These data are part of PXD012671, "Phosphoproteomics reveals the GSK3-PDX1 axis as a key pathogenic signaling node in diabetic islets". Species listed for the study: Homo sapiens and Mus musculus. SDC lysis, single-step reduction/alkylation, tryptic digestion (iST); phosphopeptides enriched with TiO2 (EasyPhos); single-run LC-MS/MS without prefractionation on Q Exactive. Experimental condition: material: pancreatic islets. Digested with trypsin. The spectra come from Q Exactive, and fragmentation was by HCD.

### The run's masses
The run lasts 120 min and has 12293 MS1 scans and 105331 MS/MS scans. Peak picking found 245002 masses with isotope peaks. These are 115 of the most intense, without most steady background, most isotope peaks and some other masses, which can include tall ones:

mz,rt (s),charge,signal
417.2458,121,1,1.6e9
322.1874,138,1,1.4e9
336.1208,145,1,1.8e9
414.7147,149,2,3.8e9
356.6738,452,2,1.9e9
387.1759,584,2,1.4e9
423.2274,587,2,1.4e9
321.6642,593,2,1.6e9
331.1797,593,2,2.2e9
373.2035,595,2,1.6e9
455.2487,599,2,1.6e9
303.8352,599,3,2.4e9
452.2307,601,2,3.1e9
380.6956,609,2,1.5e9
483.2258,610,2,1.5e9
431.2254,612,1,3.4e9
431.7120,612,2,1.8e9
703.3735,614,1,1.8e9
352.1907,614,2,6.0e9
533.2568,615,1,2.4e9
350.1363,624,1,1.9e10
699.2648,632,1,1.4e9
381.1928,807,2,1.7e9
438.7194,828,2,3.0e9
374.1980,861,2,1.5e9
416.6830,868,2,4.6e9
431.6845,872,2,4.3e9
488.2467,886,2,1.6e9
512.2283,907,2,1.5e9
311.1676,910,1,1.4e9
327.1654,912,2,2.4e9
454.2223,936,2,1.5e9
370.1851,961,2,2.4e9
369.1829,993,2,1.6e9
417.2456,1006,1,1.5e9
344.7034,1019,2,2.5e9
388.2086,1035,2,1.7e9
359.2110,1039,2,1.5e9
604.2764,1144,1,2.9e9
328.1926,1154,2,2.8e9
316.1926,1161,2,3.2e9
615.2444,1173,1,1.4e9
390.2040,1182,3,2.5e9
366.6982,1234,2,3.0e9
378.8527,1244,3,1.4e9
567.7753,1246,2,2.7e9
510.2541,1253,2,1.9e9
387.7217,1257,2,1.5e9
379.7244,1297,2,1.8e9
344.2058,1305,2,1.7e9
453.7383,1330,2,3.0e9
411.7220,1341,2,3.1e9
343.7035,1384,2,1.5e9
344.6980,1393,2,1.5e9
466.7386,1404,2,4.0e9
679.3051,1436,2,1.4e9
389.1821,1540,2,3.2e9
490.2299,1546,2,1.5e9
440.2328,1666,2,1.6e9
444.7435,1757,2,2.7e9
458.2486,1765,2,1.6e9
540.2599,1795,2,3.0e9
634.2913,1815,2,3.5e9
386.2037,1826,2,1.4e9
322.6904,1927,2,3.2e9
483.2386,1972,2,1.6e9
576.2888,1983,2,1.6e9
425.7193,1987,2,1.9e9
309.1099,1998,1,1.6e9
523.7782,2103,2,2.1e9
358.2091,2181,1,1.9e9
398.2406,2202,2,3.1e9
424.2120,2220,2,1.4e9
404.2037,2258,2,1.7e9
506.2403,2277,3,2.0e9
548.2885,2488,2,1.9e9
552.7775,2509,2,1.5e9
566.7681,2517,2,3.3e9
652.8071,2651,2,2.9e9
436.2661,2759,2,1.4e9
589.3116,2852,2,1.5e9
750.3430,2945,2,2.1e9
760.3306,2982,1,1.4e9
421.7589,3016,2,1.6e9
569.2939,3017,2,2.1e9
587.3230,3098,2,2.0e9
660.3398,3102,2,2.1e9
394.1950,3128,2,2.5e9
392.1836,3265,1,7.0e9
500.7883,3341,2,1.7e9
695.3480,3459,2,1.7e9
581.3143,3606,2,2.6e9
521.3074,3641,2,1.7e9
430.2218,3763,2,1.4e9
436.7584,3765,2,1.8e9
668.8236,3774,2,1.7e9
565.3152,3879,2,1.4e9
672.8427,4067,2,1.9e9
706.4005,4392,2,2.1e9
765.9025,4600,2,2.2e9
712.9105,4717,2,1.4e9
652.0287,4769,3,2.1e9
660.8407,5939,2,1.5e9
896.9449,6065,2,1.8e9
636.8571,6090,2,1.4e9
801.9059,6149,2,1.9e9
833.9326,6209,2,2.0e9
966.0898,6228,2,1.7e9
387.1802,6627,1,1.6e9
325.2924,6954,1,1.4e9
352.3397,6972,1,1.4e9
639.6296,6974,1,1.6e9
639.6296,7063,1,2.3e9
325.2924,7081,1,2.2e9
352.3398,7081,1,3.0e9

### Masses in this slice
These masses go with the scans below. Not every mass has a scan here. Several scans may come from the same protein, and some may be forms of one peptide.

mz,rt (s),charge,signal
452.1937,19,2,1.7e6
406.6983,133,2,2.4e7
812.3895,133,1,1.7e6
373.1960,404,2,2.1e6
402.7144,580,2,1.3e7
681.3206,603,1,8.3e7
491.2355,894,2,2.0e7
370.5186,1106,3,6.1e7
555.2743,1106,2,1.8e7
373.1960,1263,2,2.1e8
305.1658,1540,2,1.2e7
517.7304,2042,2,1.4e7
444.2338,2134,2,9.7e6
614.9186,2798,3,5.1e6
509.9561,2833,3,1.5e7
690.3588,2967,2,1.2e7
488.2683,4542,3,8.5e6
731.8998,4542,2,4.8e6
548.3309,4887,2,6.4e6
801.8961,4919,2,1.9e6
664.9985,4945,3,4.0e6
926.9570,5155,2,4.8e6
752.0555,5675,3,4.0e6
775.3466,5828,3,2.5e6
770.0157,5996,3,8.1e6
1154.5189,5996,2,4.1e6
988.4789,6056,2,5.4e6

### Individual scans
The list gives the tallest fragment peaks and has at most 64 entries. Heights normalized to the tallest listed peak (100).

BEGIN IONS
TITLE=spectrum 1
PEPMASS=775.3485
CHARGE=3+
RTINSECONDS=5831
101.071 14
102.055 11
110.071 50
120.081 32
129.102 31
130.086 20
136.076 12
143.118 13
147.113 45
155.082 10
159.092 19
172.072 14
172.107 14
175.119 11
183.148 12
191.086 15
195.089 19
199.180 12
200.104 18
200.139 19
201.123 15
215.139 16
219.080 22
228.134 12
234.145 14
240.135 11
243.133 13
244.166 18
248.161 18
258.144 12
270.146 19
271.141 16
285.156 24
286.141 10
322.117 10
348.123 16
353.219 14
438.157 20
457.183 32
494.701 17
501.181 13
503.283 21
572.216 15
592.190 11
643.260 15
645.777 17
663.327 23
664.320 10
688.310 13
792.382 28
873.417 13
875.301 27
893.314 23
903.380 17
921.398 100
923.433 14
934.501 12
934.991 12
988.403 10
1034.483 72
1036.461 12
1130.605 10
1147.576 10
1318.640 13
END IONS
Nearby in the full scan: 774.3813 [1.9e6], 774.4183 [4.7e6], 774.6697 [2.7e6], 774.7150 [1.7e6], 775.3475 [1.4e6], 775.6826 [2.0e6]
Fragment ions:
* 147.113 = y1 +K
* 503.283 = y5
* 921.398 = y8 +EEC(+57.02)
* 1034.483 = y9 +I
* 1147.576 = y10 +L
* 1318.640 = y12 +GN
* 219.080 = b2 +M(+15.99)A
* 348.123 = b3 +E
* 592.190 = b5 +DE
* 893.314 = b8 +AET
* 129.102 = y1-H2O
* 130.086 = y1-NH3
* 258.144 = y2-H2O
* 903.380 = y8-H2O
* 155.082 = b2-CH4SO
* 875.301 = b8-H2O
* 988.403 = b9-H2O
* 191.086 = a2
* 228.134 = internal GGL
* 285.156 = internal IGN
* 102.055 = immonium E
Peptide call: M(+15.99)AEDEAETIGNLIEEC(+57.02)GGLEK [confident, 99%]
From: Importin subunit alpha-3 (KPNA4, O00629)

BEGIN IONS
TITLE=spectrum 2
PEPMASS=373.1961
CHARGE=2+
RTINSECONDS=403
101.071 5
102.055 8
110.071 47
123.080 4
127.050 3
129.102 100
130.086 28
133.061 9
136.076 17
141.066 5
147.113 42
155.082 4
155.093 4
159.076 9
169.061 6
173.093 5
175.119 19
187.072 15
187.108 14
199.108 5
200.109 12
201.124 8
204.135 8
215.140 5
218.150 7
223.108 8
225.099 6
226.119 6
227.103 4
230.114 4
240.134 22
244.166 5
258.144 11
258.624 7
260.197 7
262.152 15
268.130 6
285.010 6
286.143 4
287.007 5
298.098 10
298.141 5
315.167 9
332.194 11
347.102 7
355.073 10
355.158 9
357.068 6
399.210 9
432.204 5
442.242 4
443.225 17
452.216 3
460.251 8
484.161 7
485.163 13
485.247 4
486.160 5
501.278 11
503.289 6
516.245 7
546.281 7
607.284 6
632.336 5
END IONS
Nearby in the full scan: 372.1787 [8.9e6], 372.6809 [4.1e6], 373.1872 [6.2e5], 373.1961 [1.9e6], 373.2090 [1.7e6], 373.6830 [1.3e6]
Fragment ions:
* 147.113 = y1 +K
* 218.150 = y2 +A
* 332.194 = y3 +N
* 460.251 = y4 +Q
* 187.072 = b2 +EG
* 286.143 = b3 +V
* 129.102 = y1-H2O
* 130.086 = y1-NH3
* 201.124 = y2-NH3
* 315.167 = y3-NH3
* 442.242 = y4-H2O
* 443.225 = y4-NH3
* 169.061 = b2-H2O
* 268.130 = b3-H2O
* 102.055 = a1
* 159.076 = a2
* 258.144 = a3
* 101.071 = immonium Q
Peptide call: EGVQNAK [confident, 99%]
From: Hexokinase-1 (Hk1, P17710, Mus musculus) (or a close relative)

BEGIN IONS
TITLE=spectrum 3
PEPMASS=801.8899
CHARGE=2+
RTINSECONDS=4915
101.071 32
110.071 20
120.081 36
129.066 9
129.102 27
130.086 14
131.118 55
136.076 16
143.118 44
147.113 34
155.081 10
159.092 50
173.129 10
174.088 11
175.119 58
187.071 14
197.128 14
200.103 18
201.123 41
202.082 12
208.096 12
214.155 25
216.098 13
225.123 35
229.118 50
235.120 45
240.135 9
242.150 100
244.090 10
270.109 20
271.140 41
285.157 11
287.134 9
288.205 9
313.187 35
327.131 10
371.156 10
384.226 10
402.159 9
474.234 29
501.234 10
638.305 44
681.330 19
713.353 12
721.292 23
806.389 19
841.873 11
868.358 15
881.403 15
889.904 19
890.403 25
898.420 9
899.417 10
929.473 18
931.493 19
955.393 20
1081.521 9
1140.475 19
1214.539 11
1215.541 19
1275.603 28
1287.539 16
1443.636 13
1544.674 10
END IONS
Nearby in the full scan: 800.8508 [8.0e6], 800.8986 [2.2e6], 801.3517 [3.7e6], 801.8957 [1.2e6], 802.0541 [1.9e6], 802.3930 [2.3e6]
Fragment ions:
* 175.119 = y1 +R
* 806.389 = y7
* 1275.603 = y12
* 638.305 = y12++
* 229.118 = b2 +DL
* 201.123 = a2
Peptide call: DLVPGDTVC(+57.02)LSVGDR [probable, 90%]
From: Calcium-transporting ATPase type 2C member 1 (ATP2C1, P98194)
Looks chimeric with: LQAAQLPHTGVFGQSFSC(+57.02)PSDR (3+), giving b2 242.150, b3 313.187, b4 384.226, y4 474.234, y6 721.292, y7 868.358, y8 955.393, y10 1140.475, y11 1287.539, y13 1443.636, y14 1544.674

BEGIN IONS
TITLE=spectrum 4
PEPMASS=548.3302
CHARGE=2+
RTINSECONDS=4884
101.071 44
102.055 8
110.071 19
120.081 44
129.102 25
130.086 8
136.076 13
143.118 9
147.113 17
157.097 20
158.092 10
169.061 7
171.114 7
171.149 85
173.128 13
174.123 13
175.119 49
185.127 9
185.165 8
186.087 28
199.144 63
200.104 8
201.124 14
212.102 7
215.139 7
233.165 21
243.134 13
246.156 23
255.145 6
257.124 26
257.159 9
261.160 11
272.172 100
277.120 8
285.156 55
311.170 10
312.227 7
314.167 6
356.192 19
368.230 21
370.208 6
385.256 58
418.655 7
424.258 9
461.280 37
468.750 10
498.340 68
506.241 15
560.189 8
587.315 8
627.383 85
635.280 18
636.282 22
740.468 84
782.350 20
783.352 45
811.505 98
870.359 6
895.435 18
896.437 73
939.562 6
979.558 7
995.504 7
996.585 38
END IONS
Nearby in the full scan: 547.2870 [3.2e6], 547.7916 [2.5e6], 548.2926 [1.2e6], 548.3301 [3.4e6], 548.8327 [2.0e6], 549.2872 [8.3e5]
Fragment ions:
* 175.119 = y1 +R
* 385.256 = y3 +PL
* 498.340 = y4 +L
* 627.383 = y5 +E
* 740.468 = y6 +L
* 811.505 = y7 +A
* 939.562 = y8 +Q
* 996.585 = y9 +G
* 157.097 = b2 +VG
* 285.156 = b3 +Q
* 356.192 = b4 +A
* 158.092 = y1-NH3
* 368.230 = y3-NH3
* 461.280 = y8-H2O++
* 979.558 = y9-NH3
* 129.102 = a2
* 257.159 = a3
* 185.127 = internal AL
* 186.087 = internal GQ
* 200.104 = internal QA
* 215.139 = internal LE-CO
* 243.134 = internal LE
* 257.124 = internal GQA
* 370.208 = internal GQAL
* 101.071 = immonium Q
* 102.055 = immonium E
Peptide call: VGQALELPLR [confident, 99%]
From: Nuclear pore membrane glycoprotein 210 (NUP210, Q8TEM1)
Looks chimeric with: VVLFEMEAR (2+), giving b2 199.144, y2 246.156, b3 312.227, y4 506.241, y5 635.280, y6 782.350, y7 895.435

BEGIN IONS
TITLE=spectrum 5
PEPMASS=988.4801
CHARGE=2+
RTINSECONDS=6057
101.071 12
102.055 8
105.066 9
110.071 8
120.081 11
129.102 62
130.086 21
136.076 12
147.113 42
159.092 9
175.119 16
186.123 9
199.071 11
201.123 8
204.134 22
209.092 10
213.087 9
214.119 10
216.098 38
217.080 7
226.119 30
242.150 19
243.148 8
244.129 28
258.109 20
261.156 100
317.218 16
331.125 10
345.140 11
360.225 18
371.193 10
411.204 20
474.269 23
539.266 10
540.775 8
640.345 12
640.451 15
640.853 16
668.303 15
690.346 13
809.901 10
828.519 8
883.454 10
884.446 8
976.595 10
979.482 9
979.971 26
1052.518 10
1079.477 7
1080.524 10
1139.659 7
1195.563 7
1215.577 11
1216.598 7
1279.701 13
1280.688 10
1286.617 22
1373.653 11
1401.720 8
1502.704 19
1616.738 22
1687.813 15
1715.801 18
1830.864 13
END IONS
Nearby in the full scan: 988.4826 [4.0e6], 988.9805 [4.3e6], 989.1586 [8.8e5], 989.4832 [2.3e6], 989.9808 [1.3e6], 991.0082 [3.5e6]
Fragment ions:
* 147.113 = y1 +K
* 261.156 = y2 +N
* 360.225 = y3 +V
* 474.269 = y4 +N
* 690.346 = y6 +SE
* 540.775 = y9++ +RYA
* 1195.563 = y10 +D
* 411.204 = b3 +(-17.03)-QWL
* 539.266 = b4 +Q
* 668.303 = b5 +E
* 1052.518 = b8 +IDR
* 1215.577 = b9 +Y
* 1286.617 = b10 +A
* 1373.653 = b11 +S
* 1502.704 = b12 +E
* 1616.738 = b13 +N
* 1715.801 = b14 +V
* 129.102 = y1-H2O
* 130.086 = y1-NH3
* 244.129 = y2-NH3
* 1687.813 = a14
* 979.482 = precursor-H2O++
* 979.971 = precursor-NH3++
* 186.123 = internal NV-CO
* 199.071 = internal SE-H2O
* 214.119 = internal NV
* 217.080 = internal SE
* 242.150 = internal LQ
* 258.109 = internal QE
* 331.125 = internal SEN
* 371.193 = internal LQE
* 101.071 = immonium Q
* 102.055 = immonium E
* 136.076 = immonium Y
* 159.092 = immonium W
Peptide call: (-17.03)-QWLQEIDRYASENVNK [confident, 99%]
From: Ras-related protein Rab-1A (RAB1A, P62820) (or a close relative)

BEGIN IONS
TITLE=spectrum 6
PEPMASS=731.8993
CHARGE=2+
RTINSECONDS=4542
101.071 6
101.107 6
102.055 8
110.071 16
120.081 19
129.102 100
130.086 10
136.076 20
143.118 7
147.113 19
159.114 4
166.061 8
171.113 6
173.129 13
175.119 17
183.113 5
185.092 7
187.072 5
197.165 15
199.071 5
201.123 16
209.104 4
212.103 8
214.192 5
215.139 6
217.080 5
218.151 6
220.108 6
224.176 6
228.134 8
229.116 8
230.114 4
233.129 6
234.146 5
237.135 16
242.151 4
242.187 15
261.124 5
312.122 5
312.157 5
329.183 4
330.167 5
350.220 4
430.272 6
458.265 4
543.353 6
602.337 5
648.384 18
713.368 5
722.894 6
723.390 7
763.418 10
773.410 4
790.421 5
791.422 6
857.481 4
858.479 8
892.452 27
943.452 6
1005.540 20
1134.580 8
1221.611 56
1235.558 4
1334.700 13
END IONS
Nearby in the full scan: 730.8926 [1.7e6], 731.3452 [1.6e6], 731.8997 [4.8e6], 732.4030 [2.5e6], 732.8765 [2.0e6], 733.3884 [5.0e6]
Fragment ions:
* 175.119 = y1 +R
* 648.384 = y6
* 763.418 = y7 +D
* 892.452 = y8 +E
* 1005.540 = y9 +I
* 1134.580 = y10 +E
* 1221.611 = y11 +S
* 1334.700 = y12 +I
* 242.187 = b2 +KI
* 458.265 = b4 +SE
* 224.176 = b2-H2O
* 101.107 = a1
* 214.192 = a2
* 722.894 = precursor-H2O++
* 723.390 = precursor-NH3++
* 312.157 = internal ISE-H2O
* 330.167 = internal ISE
* 102.055 = immonium E
* 120.081 = immonium F
Peptide call: KISEIEDAAFLAR [confident, 99%]
From: Erlin-2 (ERLIN2, O94905)

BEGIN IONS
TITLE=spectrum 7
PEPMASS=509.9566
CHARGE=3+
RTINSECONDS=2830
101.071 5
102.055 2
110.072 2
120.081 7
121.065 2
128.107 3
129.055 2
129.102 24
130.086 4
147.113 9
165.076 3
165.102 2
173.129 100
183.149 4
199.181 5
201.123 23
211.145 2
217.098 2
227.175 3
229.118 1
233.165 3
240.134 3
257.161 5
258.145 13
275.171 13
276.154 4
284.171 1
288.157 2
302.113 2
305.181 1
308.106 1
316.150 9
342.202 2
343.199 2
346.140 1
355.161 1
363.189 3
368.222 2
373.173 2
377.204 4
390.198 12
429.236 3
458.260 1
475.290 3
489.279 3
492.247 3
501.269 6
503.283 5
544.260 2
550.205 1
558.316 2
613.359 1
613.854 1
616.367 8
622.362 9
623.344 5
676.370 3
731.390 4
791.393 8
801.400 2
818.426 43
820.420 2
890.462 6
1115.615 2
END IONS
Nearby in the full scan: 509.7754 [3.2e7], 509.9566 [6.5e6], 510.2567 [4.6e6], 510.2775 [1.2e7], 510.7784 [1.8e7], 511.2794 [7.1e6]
Fragment ions: none
Peptide call: unidentified
Part of the spectrum fits: TVSDLIDQK (2+), giving y1 147.113, b2 201.123, y2 275.171, b3 288.157, y3 390.198, y4 503.283, y5 616.367, y6 731.390, y7 818.426

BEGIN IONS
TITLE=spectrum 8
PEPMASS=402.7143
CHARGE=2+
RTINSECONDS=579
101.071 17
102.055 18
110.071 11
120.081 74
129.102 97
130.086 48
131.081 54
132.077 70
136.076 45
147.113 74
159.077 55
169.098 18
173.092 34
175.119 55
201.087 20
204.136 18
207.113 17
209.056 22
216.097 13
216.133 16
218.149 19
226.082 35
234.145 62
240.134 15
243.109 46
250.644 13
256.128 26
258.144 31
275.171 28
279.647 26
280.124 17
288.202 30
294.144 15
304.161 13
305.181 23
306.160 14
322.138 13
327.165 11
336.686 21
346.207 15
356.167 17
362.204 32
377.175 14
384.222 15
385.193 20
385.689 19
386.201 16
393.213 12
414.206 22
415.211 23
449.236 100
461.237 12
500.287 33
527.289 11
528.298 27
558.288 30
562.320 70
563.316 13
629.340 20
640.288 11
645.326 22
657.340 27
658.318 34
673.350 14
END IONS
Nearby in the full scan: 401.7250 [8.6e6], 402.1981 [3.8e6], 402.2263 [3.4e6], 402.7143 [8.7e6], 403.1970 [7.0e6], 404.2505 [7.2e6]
Fragment ions:
* 147.113 = y1 +K
* 275.171 = y2 +Q
* 362.204 = y3 +S
* 449.236 = y4 +S
* 562.320 = y5 +L
* 243.109 = b2 +NQ
* 658.318 = b6
* 129.102 = y1-H2O
* 130.086 = y1-NH3
* 258.144 = y2-NH3
* 673.350 = y6-NH3
* 336.686 = y6-H2O++
* 226.082 = b2-NH3
* 101.071 = immonium Q
Peptide call: NQLSSQK [probable, 95%]
From: Sialin (SLC17A5, Q9NRA2)

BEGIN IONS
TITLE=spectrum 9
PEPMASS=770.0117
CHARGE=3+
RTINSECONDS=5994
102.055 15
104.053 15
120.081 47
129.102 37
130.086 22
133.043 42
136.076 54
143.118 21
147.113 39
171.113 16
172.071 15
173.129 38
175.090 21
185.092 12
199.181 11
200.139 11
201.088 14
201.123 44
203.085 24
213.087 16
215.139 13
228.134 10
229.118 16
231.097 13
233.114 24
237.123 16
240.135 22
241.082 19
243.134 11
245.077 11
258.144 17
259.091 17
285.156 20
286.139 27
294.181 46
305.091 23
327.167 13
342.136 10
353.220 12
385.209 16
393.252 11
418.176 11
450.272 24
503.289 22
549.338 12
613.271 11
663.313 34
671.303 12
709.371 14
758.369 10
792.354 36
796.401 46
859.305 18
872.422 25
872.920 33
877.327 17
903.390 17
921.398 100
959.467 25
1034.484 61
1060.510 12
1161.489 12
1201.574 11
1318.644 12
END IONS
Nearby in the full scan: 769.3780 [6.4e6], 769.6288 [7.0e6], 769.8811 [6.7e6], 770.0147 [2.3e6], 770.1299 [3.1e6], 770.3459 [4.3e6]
Relative to scan 1, this peptide measures about 16.01 Da lighter. The peaks in common include that scan's y1, y5, y8, y9 and y12.
Fragment ions:
* 147.113 = y1 +K
* 503.289 = y5
* 663.313 = y6 +C(+57.02)
* 792.354 = y7 +E
* 921.398 = y8 +E
* 1034.484 = y9 +I
* 1318.644 = y12 +GNL
* 203.085 = b2 +MA
* 877.327 = b8
* 1161.489 = b11 +IGN
* 129.102 = y1-H2O
* 130.086 = y1-NH3
* 258.144 = y2-H2O
* 903.390 = y8-H2O
* 758.369 = y14-NH3++
* 859.305 = b8-H2O
* 175.090 = a2
* 228.134 = internal GGL
* 285.156 = internal IGN
* 102.055 = immonium E
* 104.053 = immonium M
* 133.043 = immonium C(cam)
Peptide call: MAEDEAETIGNLIEEC(+57.02)GGLEK [probable, 90%]
From: Importin subunit alpha-3 (KPNA4, O00629)

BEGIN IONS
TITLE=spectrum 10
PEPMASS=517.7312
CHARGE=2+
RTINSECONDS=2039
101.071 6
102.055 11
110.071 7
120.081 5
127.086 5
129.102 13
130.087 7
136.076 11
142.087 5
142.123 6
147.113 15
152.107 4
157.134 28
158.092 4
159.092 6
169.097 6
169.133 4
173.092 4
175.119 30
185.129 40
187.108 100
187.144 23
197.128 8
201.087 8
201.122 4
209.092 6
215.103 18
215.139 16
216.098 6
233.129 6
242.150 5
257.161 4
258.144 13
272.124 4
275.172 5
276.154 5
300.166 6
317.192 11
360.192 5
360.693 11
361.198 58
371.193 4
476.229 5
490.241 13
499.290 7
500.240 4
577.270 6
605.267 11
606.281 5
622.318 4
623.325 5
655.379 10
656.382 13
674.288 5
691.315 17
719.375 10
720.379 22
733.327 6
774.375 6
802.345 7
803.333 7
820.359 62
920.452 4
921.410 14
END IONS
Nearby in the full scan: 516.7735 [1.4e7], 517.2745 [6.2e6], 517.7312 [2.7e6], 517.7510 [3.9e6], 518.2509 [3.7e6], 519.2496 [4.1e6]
Fragment ions:
* 175.119 = y1 +R
* 361.198 = y2 +W
* 476.229 = y3 +D
* 577.270 = y4 +T
* 691.315 = y5 +N
* 820.359 = y6 +E
* 215.103 = b2 +DV
* 158.092 = y1-NH3
* 674.288 = y5-NH3
* 802.345 = y6-H2O
* 803.333 = y6-NH3
* 187.108 = a2
* 216.098 = internal NT
* 102.055 = immonium E
* 159.092 = immonium W
Peptide call: DVENTDWR [confident, 99%]
From: Kunitz-type protease inhibitor 1 (SPINT1, O43278)

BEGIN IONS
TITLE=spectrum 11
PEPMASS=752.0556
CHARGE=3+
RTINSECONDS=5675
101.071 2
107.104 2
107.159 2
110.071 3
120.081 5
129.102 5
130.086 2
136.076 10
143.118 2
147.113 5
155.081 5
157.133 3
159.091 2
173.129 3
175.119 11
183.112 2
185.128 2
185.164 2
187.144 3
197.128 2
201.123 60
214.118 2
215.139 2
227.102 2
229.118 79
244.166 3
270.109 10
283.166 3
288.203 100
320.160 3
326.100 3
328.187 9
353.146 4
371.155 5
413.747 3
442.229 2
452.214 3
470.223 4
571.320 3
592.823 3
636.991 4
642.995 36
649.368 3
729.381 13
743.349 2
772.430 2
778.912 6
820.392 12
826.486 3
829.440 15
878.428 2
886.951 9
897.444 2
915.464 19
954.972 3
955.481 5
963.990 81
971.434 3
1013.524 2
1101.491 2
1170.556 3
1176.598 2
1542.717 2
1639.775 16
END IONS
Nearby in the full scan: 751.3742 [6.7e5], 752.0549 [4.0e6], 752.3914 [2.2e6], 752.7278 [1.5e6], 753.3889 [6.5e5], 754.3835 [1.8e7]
Against scan 3, the neutral mass is about 651.38 Da heavier. Recurring here: scan 3's b2 and y1. Moved by the same mass, divided by the ion's charge: that scan's y12++ to 963.990 (y18++ here).
Fragment ions:
* 175.119 = y1 +R
* 288.203 = y2 +L
* 571.320 = y5 +PAD
* 826.486 = y7 +RV
* 413.747 = y7++
* 592.823 = y11++
* 649.368 = y12++ +L
* 729.381 = y13++ +C(+57.02)
* 778.912 = y14++ +V
* 829.440 = y15++ +T
* 886.951 = y16++ +D
* 915.464 = y17++ +G
* 963.990 = y18++ +P
* 642.995 = y18+++
* 1013.524 = y19++ +V
* 229.118 = b2 +DL
* 328.187 = b3 +V
* 955.481 = y18-NH3++
* 201.123 = a2
* 155.081 = internal PG
* 197.128 = internal VP
* 270.109 = internal PGD
* 371.155 = internal PGDT
* 470.223 = internal PGDTV
Peptide call: DLVPGDTVC(+57.02)LSVGDRVPADLR [confident, 99%]
From: Calcium-transporting ATPase type 2C member 1 (ATP2C1, P98194)

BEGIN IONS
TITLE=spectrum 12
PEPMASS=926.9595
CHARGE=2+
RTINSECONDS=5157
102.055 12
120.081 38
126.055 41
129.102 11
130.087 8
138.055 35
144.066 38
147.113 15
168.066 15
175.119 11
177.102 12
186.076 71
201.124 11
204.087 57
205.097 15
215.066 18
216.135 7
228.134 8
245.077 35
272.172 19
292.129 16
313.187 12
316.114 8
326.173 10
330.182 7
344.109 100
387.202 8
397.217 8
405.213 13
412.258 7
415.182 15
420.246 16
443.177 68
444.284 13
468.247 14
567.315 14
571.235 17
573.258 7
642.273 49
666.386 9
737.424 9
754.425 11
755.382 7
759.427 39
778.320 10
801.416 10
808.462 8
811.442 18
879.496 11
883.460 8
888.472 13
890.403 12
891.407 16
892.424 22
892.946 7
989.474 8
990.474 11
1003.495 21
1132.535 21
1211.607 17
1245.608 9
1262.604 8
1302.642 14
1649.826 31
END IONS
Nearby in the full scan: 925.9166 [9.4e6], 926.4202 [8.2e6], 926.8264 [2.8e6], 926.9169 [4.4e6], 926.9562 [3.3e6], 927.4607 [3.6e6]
Fragment ions:
* 147.113 = y1 +K
* 420.246 = y4 +TAT
* 759.427 = y7 +PLE
* 888.472 = y8 +E
* 1003.495 = y9 +D
* 1132.535 = y10 +E
* 1302.642 = y12 +GL
* 201.124 = b2 +LS
* 405.213 = b4 +FG
* 891.407 = b8
* 129.102 = y1-H2O
* 130.087 = y1-NH3
* 330.182 = b3-H2O
* 387.202 = b4-H2O
* 138.055 = oxonium HexNAc fragment
* 144.066 = oxonium HexNAc fragment
* 168.066 = oxonium HexNAc-2H2O
* 186.076 = oxonium HexNAc-H2O
* 204.087 = oxonium HexNAc
* 1649.826 = Y0
* 177.102 = internal FG-CO
* 205.097 = internal FG
* 245.077 = internal ED
* 292.129 = internal SFG
* 415.182 = internal GLED
* 102.055 = immonium E
* 120.081 = immonium F
Peptide call: LSFGLEDEPLETATK with O-linked sugar of composition HexNAc1 (+203.079 Da) (unlocalised) [probable, 90%]
From: Erlin-2 (ERLIN2, O94905)

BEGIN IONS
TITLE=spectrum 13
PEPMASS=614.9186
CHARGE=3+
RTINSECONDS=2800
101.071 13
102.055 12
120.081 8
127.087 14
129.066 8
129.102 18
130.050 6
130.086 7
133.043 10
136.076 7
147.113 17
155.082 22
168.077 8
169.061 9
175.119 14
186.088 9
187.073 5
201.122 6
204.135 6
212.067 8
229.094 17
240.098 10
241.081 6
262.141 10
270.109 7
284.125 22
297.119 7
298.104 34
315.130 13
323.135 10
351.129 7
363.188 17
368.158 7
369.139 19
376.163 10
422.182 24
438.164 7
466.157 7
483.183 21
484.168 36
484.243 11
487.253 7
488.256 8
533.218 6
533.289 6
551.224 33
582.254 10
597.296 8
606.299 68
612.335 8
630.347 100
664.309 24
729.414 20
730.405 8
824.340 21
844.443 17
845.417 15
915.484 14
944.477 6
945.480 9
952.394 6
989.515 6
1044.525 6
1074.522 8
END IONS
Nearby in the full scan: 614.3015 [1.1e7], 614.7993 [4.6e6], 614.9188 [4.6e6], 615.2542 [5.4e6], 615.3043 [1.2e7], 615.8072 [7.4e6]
Fragment ions:
* 175.119 = y1 +R
* 168.077 = y2++ +C(+57.02)
* 422.182 = y3 +S
* 551.224 = y4 +E
* 664.309 = y5 +L
* 824.340 = y6 +C(+57.02)
* 952.394 = y7 +Q
* 229.094 = b2 +NN
* 376.163 = b3 +F
* 533.218 = y4-H2O
* 212.067 = b2-NH3
* 101.071 = immonium Q
* 102.055 = immonium E
* 120.081 = immonium F
* 133.043 = immonium C(cam)
Peptide call: NNFEEEQQC(+57.02)LESC(+57.02)R [confident, 99%]
From: Kunitz-type protease inhibitor 1 (SPINT1, O43278)

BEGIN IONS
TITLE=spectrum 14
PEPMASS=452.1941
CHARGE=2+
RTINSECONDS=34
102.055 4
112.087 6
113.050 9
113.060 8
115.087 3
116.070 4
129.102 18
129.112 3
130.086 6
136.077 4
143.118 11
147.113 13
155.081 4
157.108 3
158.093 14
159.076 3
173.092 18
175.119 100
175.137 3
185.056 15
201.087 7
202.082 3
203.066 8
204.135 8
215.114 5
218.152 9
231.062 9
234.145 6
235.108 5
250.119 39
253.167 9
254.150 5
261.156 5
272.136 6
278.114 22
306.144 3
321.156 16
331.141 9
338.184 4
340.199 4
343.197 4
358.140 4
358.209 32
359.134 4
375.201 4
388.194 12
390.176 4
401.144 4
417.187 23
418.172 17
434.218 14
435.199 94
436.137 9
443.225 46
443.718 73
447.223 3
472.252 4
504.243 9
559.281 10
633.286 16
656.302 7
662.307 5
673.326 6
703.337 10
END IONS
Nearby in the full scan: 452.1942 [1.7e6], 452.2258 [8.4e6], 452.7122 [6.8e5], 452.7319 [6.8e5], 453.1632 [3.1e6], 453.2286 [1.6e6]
Fragment ions:
* 147.113 = y1 +K
* 204.135 = y2 +G
* 261.156 = y3 +G
* 358.209 = y4 +P
* 472.252 = y5 +N
* 559.281 = y6 +S
* 673.326 = y7 +N
* 231.062 = b2 +DD
* 129.102 = y1-H2O
* 130.086 = y1-NH3
* 340.199 = y4-H2O
* 656.302 = y7-NH3
* 203.066 = a2
Peptide call: DDNSNPGGK [probable, 90%]
From: Secretogranin-3 (SCG3, Q8WXD2)

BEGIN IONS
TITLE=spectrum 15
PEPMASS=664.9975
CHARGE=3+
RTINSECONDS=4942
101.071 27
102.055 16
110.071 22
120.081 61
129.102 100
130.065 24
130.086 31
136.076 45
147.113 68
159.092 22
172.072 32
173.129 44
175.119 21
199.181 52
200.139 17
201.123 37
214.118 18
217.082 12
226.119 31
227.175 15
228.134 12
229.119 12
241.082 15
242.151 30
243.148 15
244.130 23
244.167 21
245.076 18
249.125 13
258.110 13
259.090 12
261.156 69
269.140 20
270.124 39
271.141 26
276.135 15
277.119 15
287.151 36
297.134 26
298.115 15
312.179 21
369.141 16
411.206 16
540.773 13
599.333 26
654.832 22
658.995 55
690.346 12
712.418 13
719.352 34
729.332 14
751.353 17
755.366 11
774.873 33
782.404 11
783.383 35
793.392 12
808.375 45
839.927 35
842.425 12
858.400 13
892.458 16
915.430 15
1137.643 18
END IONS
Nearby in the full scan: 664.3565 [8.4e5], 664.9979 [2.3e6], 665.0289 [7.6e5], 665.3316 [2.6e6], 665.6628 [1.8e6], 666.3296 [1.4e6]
Compared with scan 5, the neutral mass is about 17.03 Da heavier. Recurring here: scan 5's y1, y2, y6 and y9++.
Fragment ions:
* 147.113 = y1 +K
* 261.156 = y2 +N
* 690.346 = y6
* 540.773 = y9++ +RYA
* 654.832 = y11++ +ID
* 719.352 = y12++ +E
* 783.383 = y13++ +Q
* 839.927 = y14++ +L
* 129.102 = y1-H2O
* 130.086 = y1-NH3
* 243.148 = y2-H2O
* 244.130 = y2-NH3
* 774.873 = y13-NH3++
* 297.134 = b2-H2O
* 411.206 = b3-NH3
* 751.353 = b12-H2O++
* 808.375 = b13-H2O++
* 858.400 = b14-NH3++
* 915.430 = b15-NH3++
* 101.071 = a1
* 287.151 = a2
* 658.995 = precursor-H2O+++
* 201.123 = internal ID-CO
* 214.118 = internal NV
* 217.082 = internal SE
* 229.119 = internal ID
* 242.151 = internal LQ
* 258.110 = internal QE
* 102.055 = immonium E
* 136.076 = immonium Y
* 159.092 = immonium W
Peptide call: QWLQEIDRYASENVNK [confident, 99%]
From: Ras-related protein Rab-1A (RAB1A, P62820) (or a close relative)

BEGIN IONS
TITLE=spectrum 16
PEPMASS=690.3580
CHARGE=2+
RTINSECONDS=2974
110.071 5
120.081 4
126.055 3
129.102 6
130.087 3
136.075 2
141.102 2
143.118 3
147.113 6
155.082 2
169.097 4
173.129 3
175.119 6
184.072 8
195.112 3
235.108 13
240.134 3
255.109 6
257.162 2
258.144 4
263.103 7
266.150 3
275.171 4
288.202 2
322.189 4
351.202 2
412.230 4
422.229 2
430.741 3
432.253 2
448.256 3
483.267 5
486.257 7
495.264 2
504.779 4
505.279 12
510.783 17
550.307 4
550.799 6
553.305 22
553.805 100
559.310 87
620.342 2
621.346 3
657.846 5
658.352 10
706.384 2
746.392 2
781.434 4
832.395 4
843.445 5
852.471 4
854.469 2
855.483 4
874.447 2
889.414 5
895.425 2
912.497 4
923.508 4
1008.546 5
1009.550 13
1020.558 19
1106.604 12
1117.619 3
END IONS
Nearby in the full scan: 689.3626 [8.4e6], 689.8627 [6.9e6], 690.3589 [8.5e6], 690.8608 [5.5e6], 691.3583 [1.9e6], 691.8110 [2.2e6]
Fragment ions:
* 147.113 = y1 +K
* 275.171 = y2 +Q
* 412.230 = y3 +H
* 483.267 = y4 +A
* 781.434 = y7 +AQV
* 852.471 = y8 +A
* 923.508 = y9 +A
* 1020.558 = y10 +P
* 510.783 = y10++
* 1117.619 = y11 +P
* 559.310 = y11++
* 263.103 = b2 +DF
* 129.102 = y1-H2O
* 130.087 = y1-NH3
* 257.162 = y2-H2O
* 258.144 = y2-NH3
* 550.799 = y11-NH3++
* 235.108 = a2
* 240.134 = internal PAA
* 266.150 = internal PPA
* 110.071 = immonium H
* 120.081 = immonium F
Peptide call: DFPPAAAQVAHQK [confident, 99%]
From: Death-associated protein 1 (DAP, P51397)

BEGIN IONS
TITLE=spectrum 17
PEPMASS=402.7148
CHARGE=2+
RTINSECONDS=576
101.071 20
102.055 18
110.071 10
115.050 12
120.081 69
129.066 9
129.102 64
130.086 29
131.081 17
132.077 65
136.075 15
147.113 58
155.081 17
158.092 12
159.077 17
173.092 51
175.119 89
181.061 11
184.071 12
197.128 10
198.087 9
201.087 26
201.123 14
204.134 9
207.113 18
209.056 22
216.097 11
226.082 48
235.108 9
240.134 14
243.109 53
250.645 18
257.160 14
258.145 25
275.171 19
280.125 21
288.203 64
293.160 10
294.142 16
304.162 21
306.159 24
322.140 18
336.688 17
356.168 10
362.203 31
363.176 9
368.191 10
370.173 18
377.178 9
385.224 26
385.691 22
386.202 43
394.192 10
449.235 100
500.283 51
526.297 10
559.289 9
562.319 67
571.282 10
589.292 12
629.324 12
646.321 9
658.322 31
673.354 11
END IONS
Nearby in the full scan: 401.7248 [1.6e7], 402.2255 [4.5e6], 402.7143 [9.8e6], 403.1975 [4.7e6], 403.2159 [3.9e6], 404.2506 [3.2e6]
The same precursor as scan 8 and at about the same time. Recurring here: scan 8's b2, y1, y2, y3, y4 and y5.
Fragment ions:
* 147.113 = y1 +K
* 275.171 = y2 +Q
* 362.203 = y3 +S
* 449.235 = y4 +S
* 562.319 = y5 +L
* 243.109 = b2 +NQ
* 129.102 = y1-H2O
* 130.086 = y1-NH3
* 257.160 = y2-H2O
* 258.145 = y2-NH3
* 673.354 = y6-NH3
* 336.688 = y6-H2O++
* 226.082 = b2-NH3
* 101.071 = immonium Q
Peptide call: NQLSSQK [confident, 98%]
From: Sialin (SLC17A5, Q9NRA2)

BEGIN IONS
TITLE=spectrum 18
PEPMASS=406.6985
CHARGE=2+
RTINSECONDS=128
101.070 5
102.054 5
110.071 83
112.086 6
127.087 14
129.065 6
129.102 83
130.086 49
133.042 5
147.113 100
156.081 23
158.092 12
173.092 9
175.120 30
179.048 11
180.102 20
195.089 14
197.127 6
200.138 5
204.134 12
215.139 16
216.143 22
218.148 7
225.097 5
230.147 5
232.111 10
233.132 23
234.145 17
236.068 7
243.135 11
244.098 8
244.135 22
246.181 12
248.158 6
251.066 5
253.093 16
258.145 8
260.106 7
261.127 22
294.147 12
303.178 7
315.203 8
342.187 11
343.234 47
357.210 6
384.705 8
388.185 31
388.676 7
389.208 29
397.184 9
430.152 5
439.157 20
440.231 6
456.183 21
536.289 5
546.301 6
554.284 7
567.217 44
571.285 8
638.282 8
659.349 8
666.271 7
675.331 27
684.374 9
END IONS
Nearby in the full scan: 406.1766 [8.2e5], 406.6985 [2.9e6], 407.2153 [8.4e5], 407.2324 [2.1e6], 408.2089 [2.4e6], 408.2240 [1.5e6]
Fragment ions:
* 147.113 = y1 +K
* 675.331 = y6
* 253.093 = b2 +HD
* 439.157 = b4 +AD
* 129.102 = y1-H2O
* 130.086 = y1-NH3
* 258.145 = y2-NH3
* 357.210 = y3-NH3
* 225.097 = a2
* 101.070 = immonium Q
* 110.071 = immonium H
Peptide call: HDADVQK [probable, 90%]
From: Centrosomal protein of 112 kDa (CEP112, Q8N8E3)

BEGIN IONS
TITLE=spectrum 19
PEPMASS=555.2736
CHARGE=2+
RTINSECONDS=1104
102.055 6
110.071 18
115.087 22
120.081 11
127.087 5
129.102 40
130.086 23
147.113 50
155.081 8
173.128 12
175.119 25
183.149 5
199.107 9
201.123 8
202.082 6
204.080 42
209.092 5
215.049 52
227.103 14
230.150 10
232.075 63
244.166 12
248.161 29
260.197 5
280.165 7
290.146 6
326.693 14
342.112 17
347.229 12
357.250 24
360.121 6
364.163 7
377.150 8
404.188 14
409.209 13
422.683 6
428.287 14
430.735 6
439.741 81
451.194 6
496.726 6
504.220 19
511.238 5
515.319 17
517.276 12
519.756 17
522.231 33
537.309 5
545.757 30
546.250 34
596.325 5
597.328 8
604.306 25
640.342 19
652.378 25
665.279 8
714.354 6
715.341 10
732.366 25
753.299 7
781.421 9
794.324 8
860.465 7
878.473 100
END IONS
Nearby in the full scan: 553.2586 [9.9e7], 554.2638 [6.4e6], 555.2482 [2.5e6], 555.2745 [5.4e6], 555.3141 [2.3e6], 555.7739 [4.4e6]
Fragment ions:
* 147.113 = y1 +K
* 260.197 = y2 +I
* 357.250 = y3 +P
* 428.287 = y4 +A
* 515.319 = y5 +S
* 652.378 = y6 +H
* 326.693 = y6++
* 781.421 = y7 +E
* 878.473 = y8 +P
* 439.741 = y8++
* 519.756 = y9++ +C(+57.02)
* 232.075 = b2 +AC(+57.02)
* 753.299 = b7
* 377.150 = b7++
* 129.102 = y1-H2O
* 130.086 = y1-NH3
* 860.465 = y8-H2O
* 430.735 = y8-H2O++
* 511.238 = y9-NH3++
* 204.080 = a2
* 199.107 = internal PE-CO
* 209.092 = internal PE-H2O
* 227.103 = internal PE
* 364.163 = internal PEH
* 451.194 = internal PEHS
* 522.231 = internal PEHSA
* 102.055 = immonium E
* 110.071 = immonium H
Peptide call: AC(+57.02)PEHSAPIK [confident, 99%]
From: Sialin (SLC17A5, Q9NRA2)

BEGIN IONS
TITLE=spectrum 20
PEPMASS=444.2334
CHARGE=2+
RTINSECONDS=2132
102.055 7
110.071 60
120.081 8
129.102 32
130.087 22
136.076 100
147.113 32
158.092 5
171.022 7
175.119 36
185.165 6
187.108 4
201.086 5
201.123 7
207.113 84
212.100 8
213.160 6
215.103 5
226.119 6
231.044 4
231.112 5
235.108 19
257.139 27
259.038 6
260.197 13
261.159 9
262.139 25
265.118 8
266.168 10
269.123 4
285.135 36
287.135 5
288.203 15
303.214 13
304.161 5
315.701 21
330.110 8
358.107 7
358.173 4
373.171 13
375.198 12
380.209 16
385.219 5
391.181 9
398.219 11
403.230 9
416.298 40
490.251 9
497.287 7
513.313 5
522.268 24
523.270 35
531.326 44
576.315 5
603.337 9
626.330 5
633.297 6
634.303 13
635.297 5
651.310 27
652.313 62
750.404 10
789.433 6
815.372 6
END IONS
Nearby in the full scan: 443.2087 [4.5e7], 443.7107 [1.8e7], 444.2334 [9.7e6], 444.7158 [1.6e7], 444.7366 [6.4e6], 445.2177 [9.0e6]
Fragment ions:
* 147.113 = y1 +K
* 262.139 = y2 +D
* 391.181 = y3 +E
* 490.251 = y4 +V
* 603.337 = y5 +L
* 750.404 = y6 +F
* 285.135 = b2 +HF
* 398.219 = b3 +L
* 497.287 = b4 +V
* 626.330 = b5 +E
* 129.102 = y1-H2O
* 130.087 = y1-NH3
* 373.171 = y3-H2O
* 380.209 = b3-H2O
* 257.139 = a2
* 102.055 = immonium E
* 110.071 = immonium H
* 120.081 = immonium F
Peptide call: HFLVEDK [confident, 99%]
From: Protein transport protein Sec24C (SEC24C, P53992)

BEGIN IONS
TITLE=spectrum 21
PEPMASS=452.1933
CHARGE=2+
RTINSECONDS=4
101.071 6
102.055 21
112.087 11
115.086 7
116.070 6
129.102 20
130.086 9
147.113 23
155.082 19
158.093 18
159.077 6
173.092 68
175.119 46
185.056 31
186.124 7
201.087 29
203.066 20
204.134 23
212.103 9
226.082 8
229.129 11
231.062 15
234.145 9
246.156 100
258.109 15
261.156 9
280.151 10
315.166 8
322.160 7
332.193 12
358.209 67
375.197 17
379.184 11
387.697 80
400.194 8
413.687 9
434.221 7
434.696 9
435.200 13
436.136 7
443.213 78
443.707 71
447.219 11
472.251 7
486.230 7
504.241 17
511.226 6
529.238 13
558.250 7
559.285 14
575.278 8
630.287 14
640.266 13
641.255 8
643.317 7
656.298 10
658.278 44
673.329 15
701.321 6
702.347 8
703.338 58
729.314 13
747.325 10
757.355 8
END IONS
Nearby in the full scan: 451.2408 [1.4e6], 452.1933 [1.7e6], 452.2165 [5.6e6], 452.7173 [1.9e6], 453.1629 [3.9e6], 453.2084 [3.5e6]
Same precursor as scan 14. Recurring here: scan 14's b2, y1, y2, y3, y4, y5, y6 and y7.
Fragment ions:
* 147.113 = y1 +K
* 204.134 = y2 +G
* 261.156 = y3 +G
* 358.209 = y4 +P
* 472.251 = y5 +N
* 559.285 = y6 +S
* 673.329 = y7 +N
* 231.062 = b2 +DD
* 129.102 = y1-H2O
* 130.086 = y1-NH3
* 186.124 = y2-H2O
* 656.298 = y7-NH3
* 203.066 = a2
Peptide call: DDNSNPGGK [confident, 99%]
From: Secretogranin-3 (SCG3, Q8WXD2)

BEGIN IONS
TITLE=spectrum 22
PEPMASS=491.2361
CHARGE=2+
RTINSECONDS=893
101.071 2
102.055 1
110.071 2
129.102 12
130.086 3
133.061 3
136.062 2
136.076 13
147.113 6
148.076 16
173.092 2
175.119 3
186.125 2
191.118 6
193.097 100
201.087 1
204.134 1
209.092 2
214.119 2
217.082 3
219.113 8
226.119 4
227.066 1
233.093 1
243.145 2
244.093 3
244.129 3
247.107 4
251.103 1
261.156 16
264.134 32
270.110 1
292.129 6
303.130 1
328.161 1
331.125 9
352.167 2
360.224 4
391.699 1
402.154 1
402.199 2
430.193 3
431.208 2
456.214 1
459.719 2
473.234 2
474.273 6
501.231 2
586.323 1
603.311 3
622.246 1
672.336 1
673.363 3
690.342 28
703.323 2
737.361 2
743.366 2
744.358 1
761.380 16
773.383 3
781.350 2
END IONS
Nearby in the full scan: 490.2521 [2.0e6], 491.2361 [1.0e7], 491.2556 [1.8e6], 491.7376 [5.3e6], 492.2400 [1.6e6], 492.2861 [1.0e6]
Relative to scan 15, the neutral mass is about 1011.51 Da lighter. The peaks in common include scan 15's y1, y2 and y6.
Fragment ions:
* 147.113 = y1 +K
* 261.156 = y2 +N
* 360.224 = y3 +V
* 603.311 = y5 +EN
* 690.342 = y6 +S
* 761.380 = y7 +A
* 292.129 = b2 +(+57.02)-YA
* 622.246 = b5 +SEN
* 129.102 = y1-H2O
* 130.086 = y1-NH3
* 243.145 = y2-H2O
* 244.129 = y2-NH3
* 672.336 = y6-H2O
* 743.366 = y7-H2O
* 744.358 = y7-NH3
* 193.097 = a1
* 264.134 = a2
* 186.125 = internal NV-CO
* 214.119 = internal NV
* 217.082 = internal SE
* 244.093 = internal EN
* 328.161 = internal NVN
* 331.125 = internal SEN
* 430.193 = internal SENV
* 102.055 = immonium E
* 136.076 = immonium Y
Peptide call: (+57.02)-YASENVNK [probable, 85%]
From: Ras-related protein Rab-1A (RAB1A, P62820) (or a close relative)

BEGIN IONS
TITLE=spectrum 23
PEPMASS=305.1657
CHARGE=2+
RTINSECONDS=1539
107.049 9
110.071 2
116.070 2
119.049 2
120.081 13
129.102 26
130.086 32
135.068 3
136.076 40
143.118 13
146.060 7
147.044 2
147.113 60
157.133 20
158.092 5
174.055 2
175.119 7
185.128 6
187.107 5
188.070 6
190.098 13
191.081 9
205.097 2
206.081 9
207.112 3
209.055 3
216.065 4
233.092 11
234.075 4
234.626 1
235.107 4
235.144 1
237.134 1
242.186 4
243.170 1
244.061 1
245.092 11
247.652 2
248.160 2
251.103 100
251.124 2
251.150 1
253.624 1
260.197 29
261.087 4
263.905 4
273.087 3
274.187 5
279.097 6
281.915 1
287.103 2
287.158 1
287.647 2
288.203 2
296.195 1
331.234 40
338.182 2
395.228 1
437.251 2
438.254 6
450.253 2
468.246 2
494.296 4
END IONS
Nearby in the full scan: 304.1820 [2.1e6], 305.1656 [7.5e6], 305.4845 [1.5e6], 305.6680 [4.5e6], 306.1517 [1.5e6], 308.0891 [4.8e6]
Fragment ions: none
Peptide call: unassigned

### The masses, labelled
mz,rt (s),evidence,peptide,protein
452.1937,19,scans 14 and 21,DDNSNPGGK,SCG3
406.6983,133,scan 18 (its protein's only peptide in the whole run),HDADVQK,CEP112 (rests on one peptide)
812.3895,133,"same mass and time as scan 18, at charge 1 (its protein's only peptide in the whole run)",HDADVQK,CEP112 (rests on one peptide)
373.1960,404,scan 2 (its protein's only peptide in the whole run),EGVQNAK,Hk1 (or a close relative) (rests on one peptide)
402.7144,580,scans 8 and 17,NQLSSQK,SLC17A5
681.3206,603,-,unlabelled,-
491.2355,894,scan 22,(+57.02)-YASENVNK,RAB1A (or a close relative)
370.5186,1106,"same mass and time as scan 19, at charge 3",AC(+57.02)PEHSAPIK,SLC17A5
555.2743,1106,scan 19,AC(+57.02)PEHSAPIK,SLC17A5
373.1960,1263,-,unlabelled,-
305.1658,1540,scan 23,unlabelled,-
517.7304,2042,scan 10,DVENTDWR,SPINT1
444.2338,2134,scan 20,HFLVEDK,SEC24C
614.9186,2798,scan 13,NNFEEEQQC(+57.02)LESC(+57.02)R,SPINT1
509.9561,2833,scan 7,unlabelled,-
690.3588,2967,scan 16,DFPPAAAQVAHQK,DAP
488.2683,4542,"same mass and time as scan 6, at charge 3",KISEIEDAAFLAR,ERLIN2
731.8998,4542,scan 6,KISEIEDAAFLAR,ERLIN2
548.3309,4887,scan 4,VGQALELPLR,NUP210
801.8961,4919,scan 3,DLVPGDTVC(+57.02)LSVGDR,ATP2C1
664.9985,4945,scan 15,QWLQEIDRYASENVNK,RAB1A (or a close relative)
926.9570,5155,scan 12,LSFGLEDEPLETATK with O-linked sugar of composition HexNAc1 (+203.079 Da); the site is not settled,ERLIN2
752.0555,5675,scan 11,DLVPGDTVC(+57.02)LSVGDRVPADLR,ATP2C1
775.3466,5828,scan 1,M(+15.99)AEDEAETIGNLIEEC(+57.02)GGLEK,KPNA4
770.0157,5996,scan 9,MAEDEAETIGNLIEEC(+57.02)GGLEK,KPNA4
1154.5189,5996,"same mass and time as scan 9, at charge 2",MAEDEAETIGNLIEEC(+57.02)GGLEK,KPNA4
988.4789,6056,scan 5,(-17.03)-QWLQEIDRYASENVNK,RAB1A (or a close relative)

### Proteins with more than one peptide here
- Scans 3 and 11: 2 peptides of Calcium-transporting ATPase type 2C member 1 (ATP2C1, P98194). These scans cover residues 154-174 of its 919 residues.
- Scans 5, 15 and 22: 2 peptides of Ras-related protein Rab-1A (RAB1A, P62820). These scans cover residues 104-119 of its 205 residues. Each could also come from a close relative.
- Scans 6 and 12: 2 peptides of Erlin-2 (ERLIN2, O94905). These scans cover residues 241-253 and 323-337 of its 339 residues.
- Scans 8, 17 and 19: 2 peptides of Sialin (SLC17A5, Q9NRA2). These scans cover residues 82-91 and 272-278 of its 495 residues.
- Scans 10 and 13: 2 peptides of Kunitz-type protease inhibitor 1 (SPINT1, O43278). These scans cover residues 183-190 and 429-442 of its 529 residues.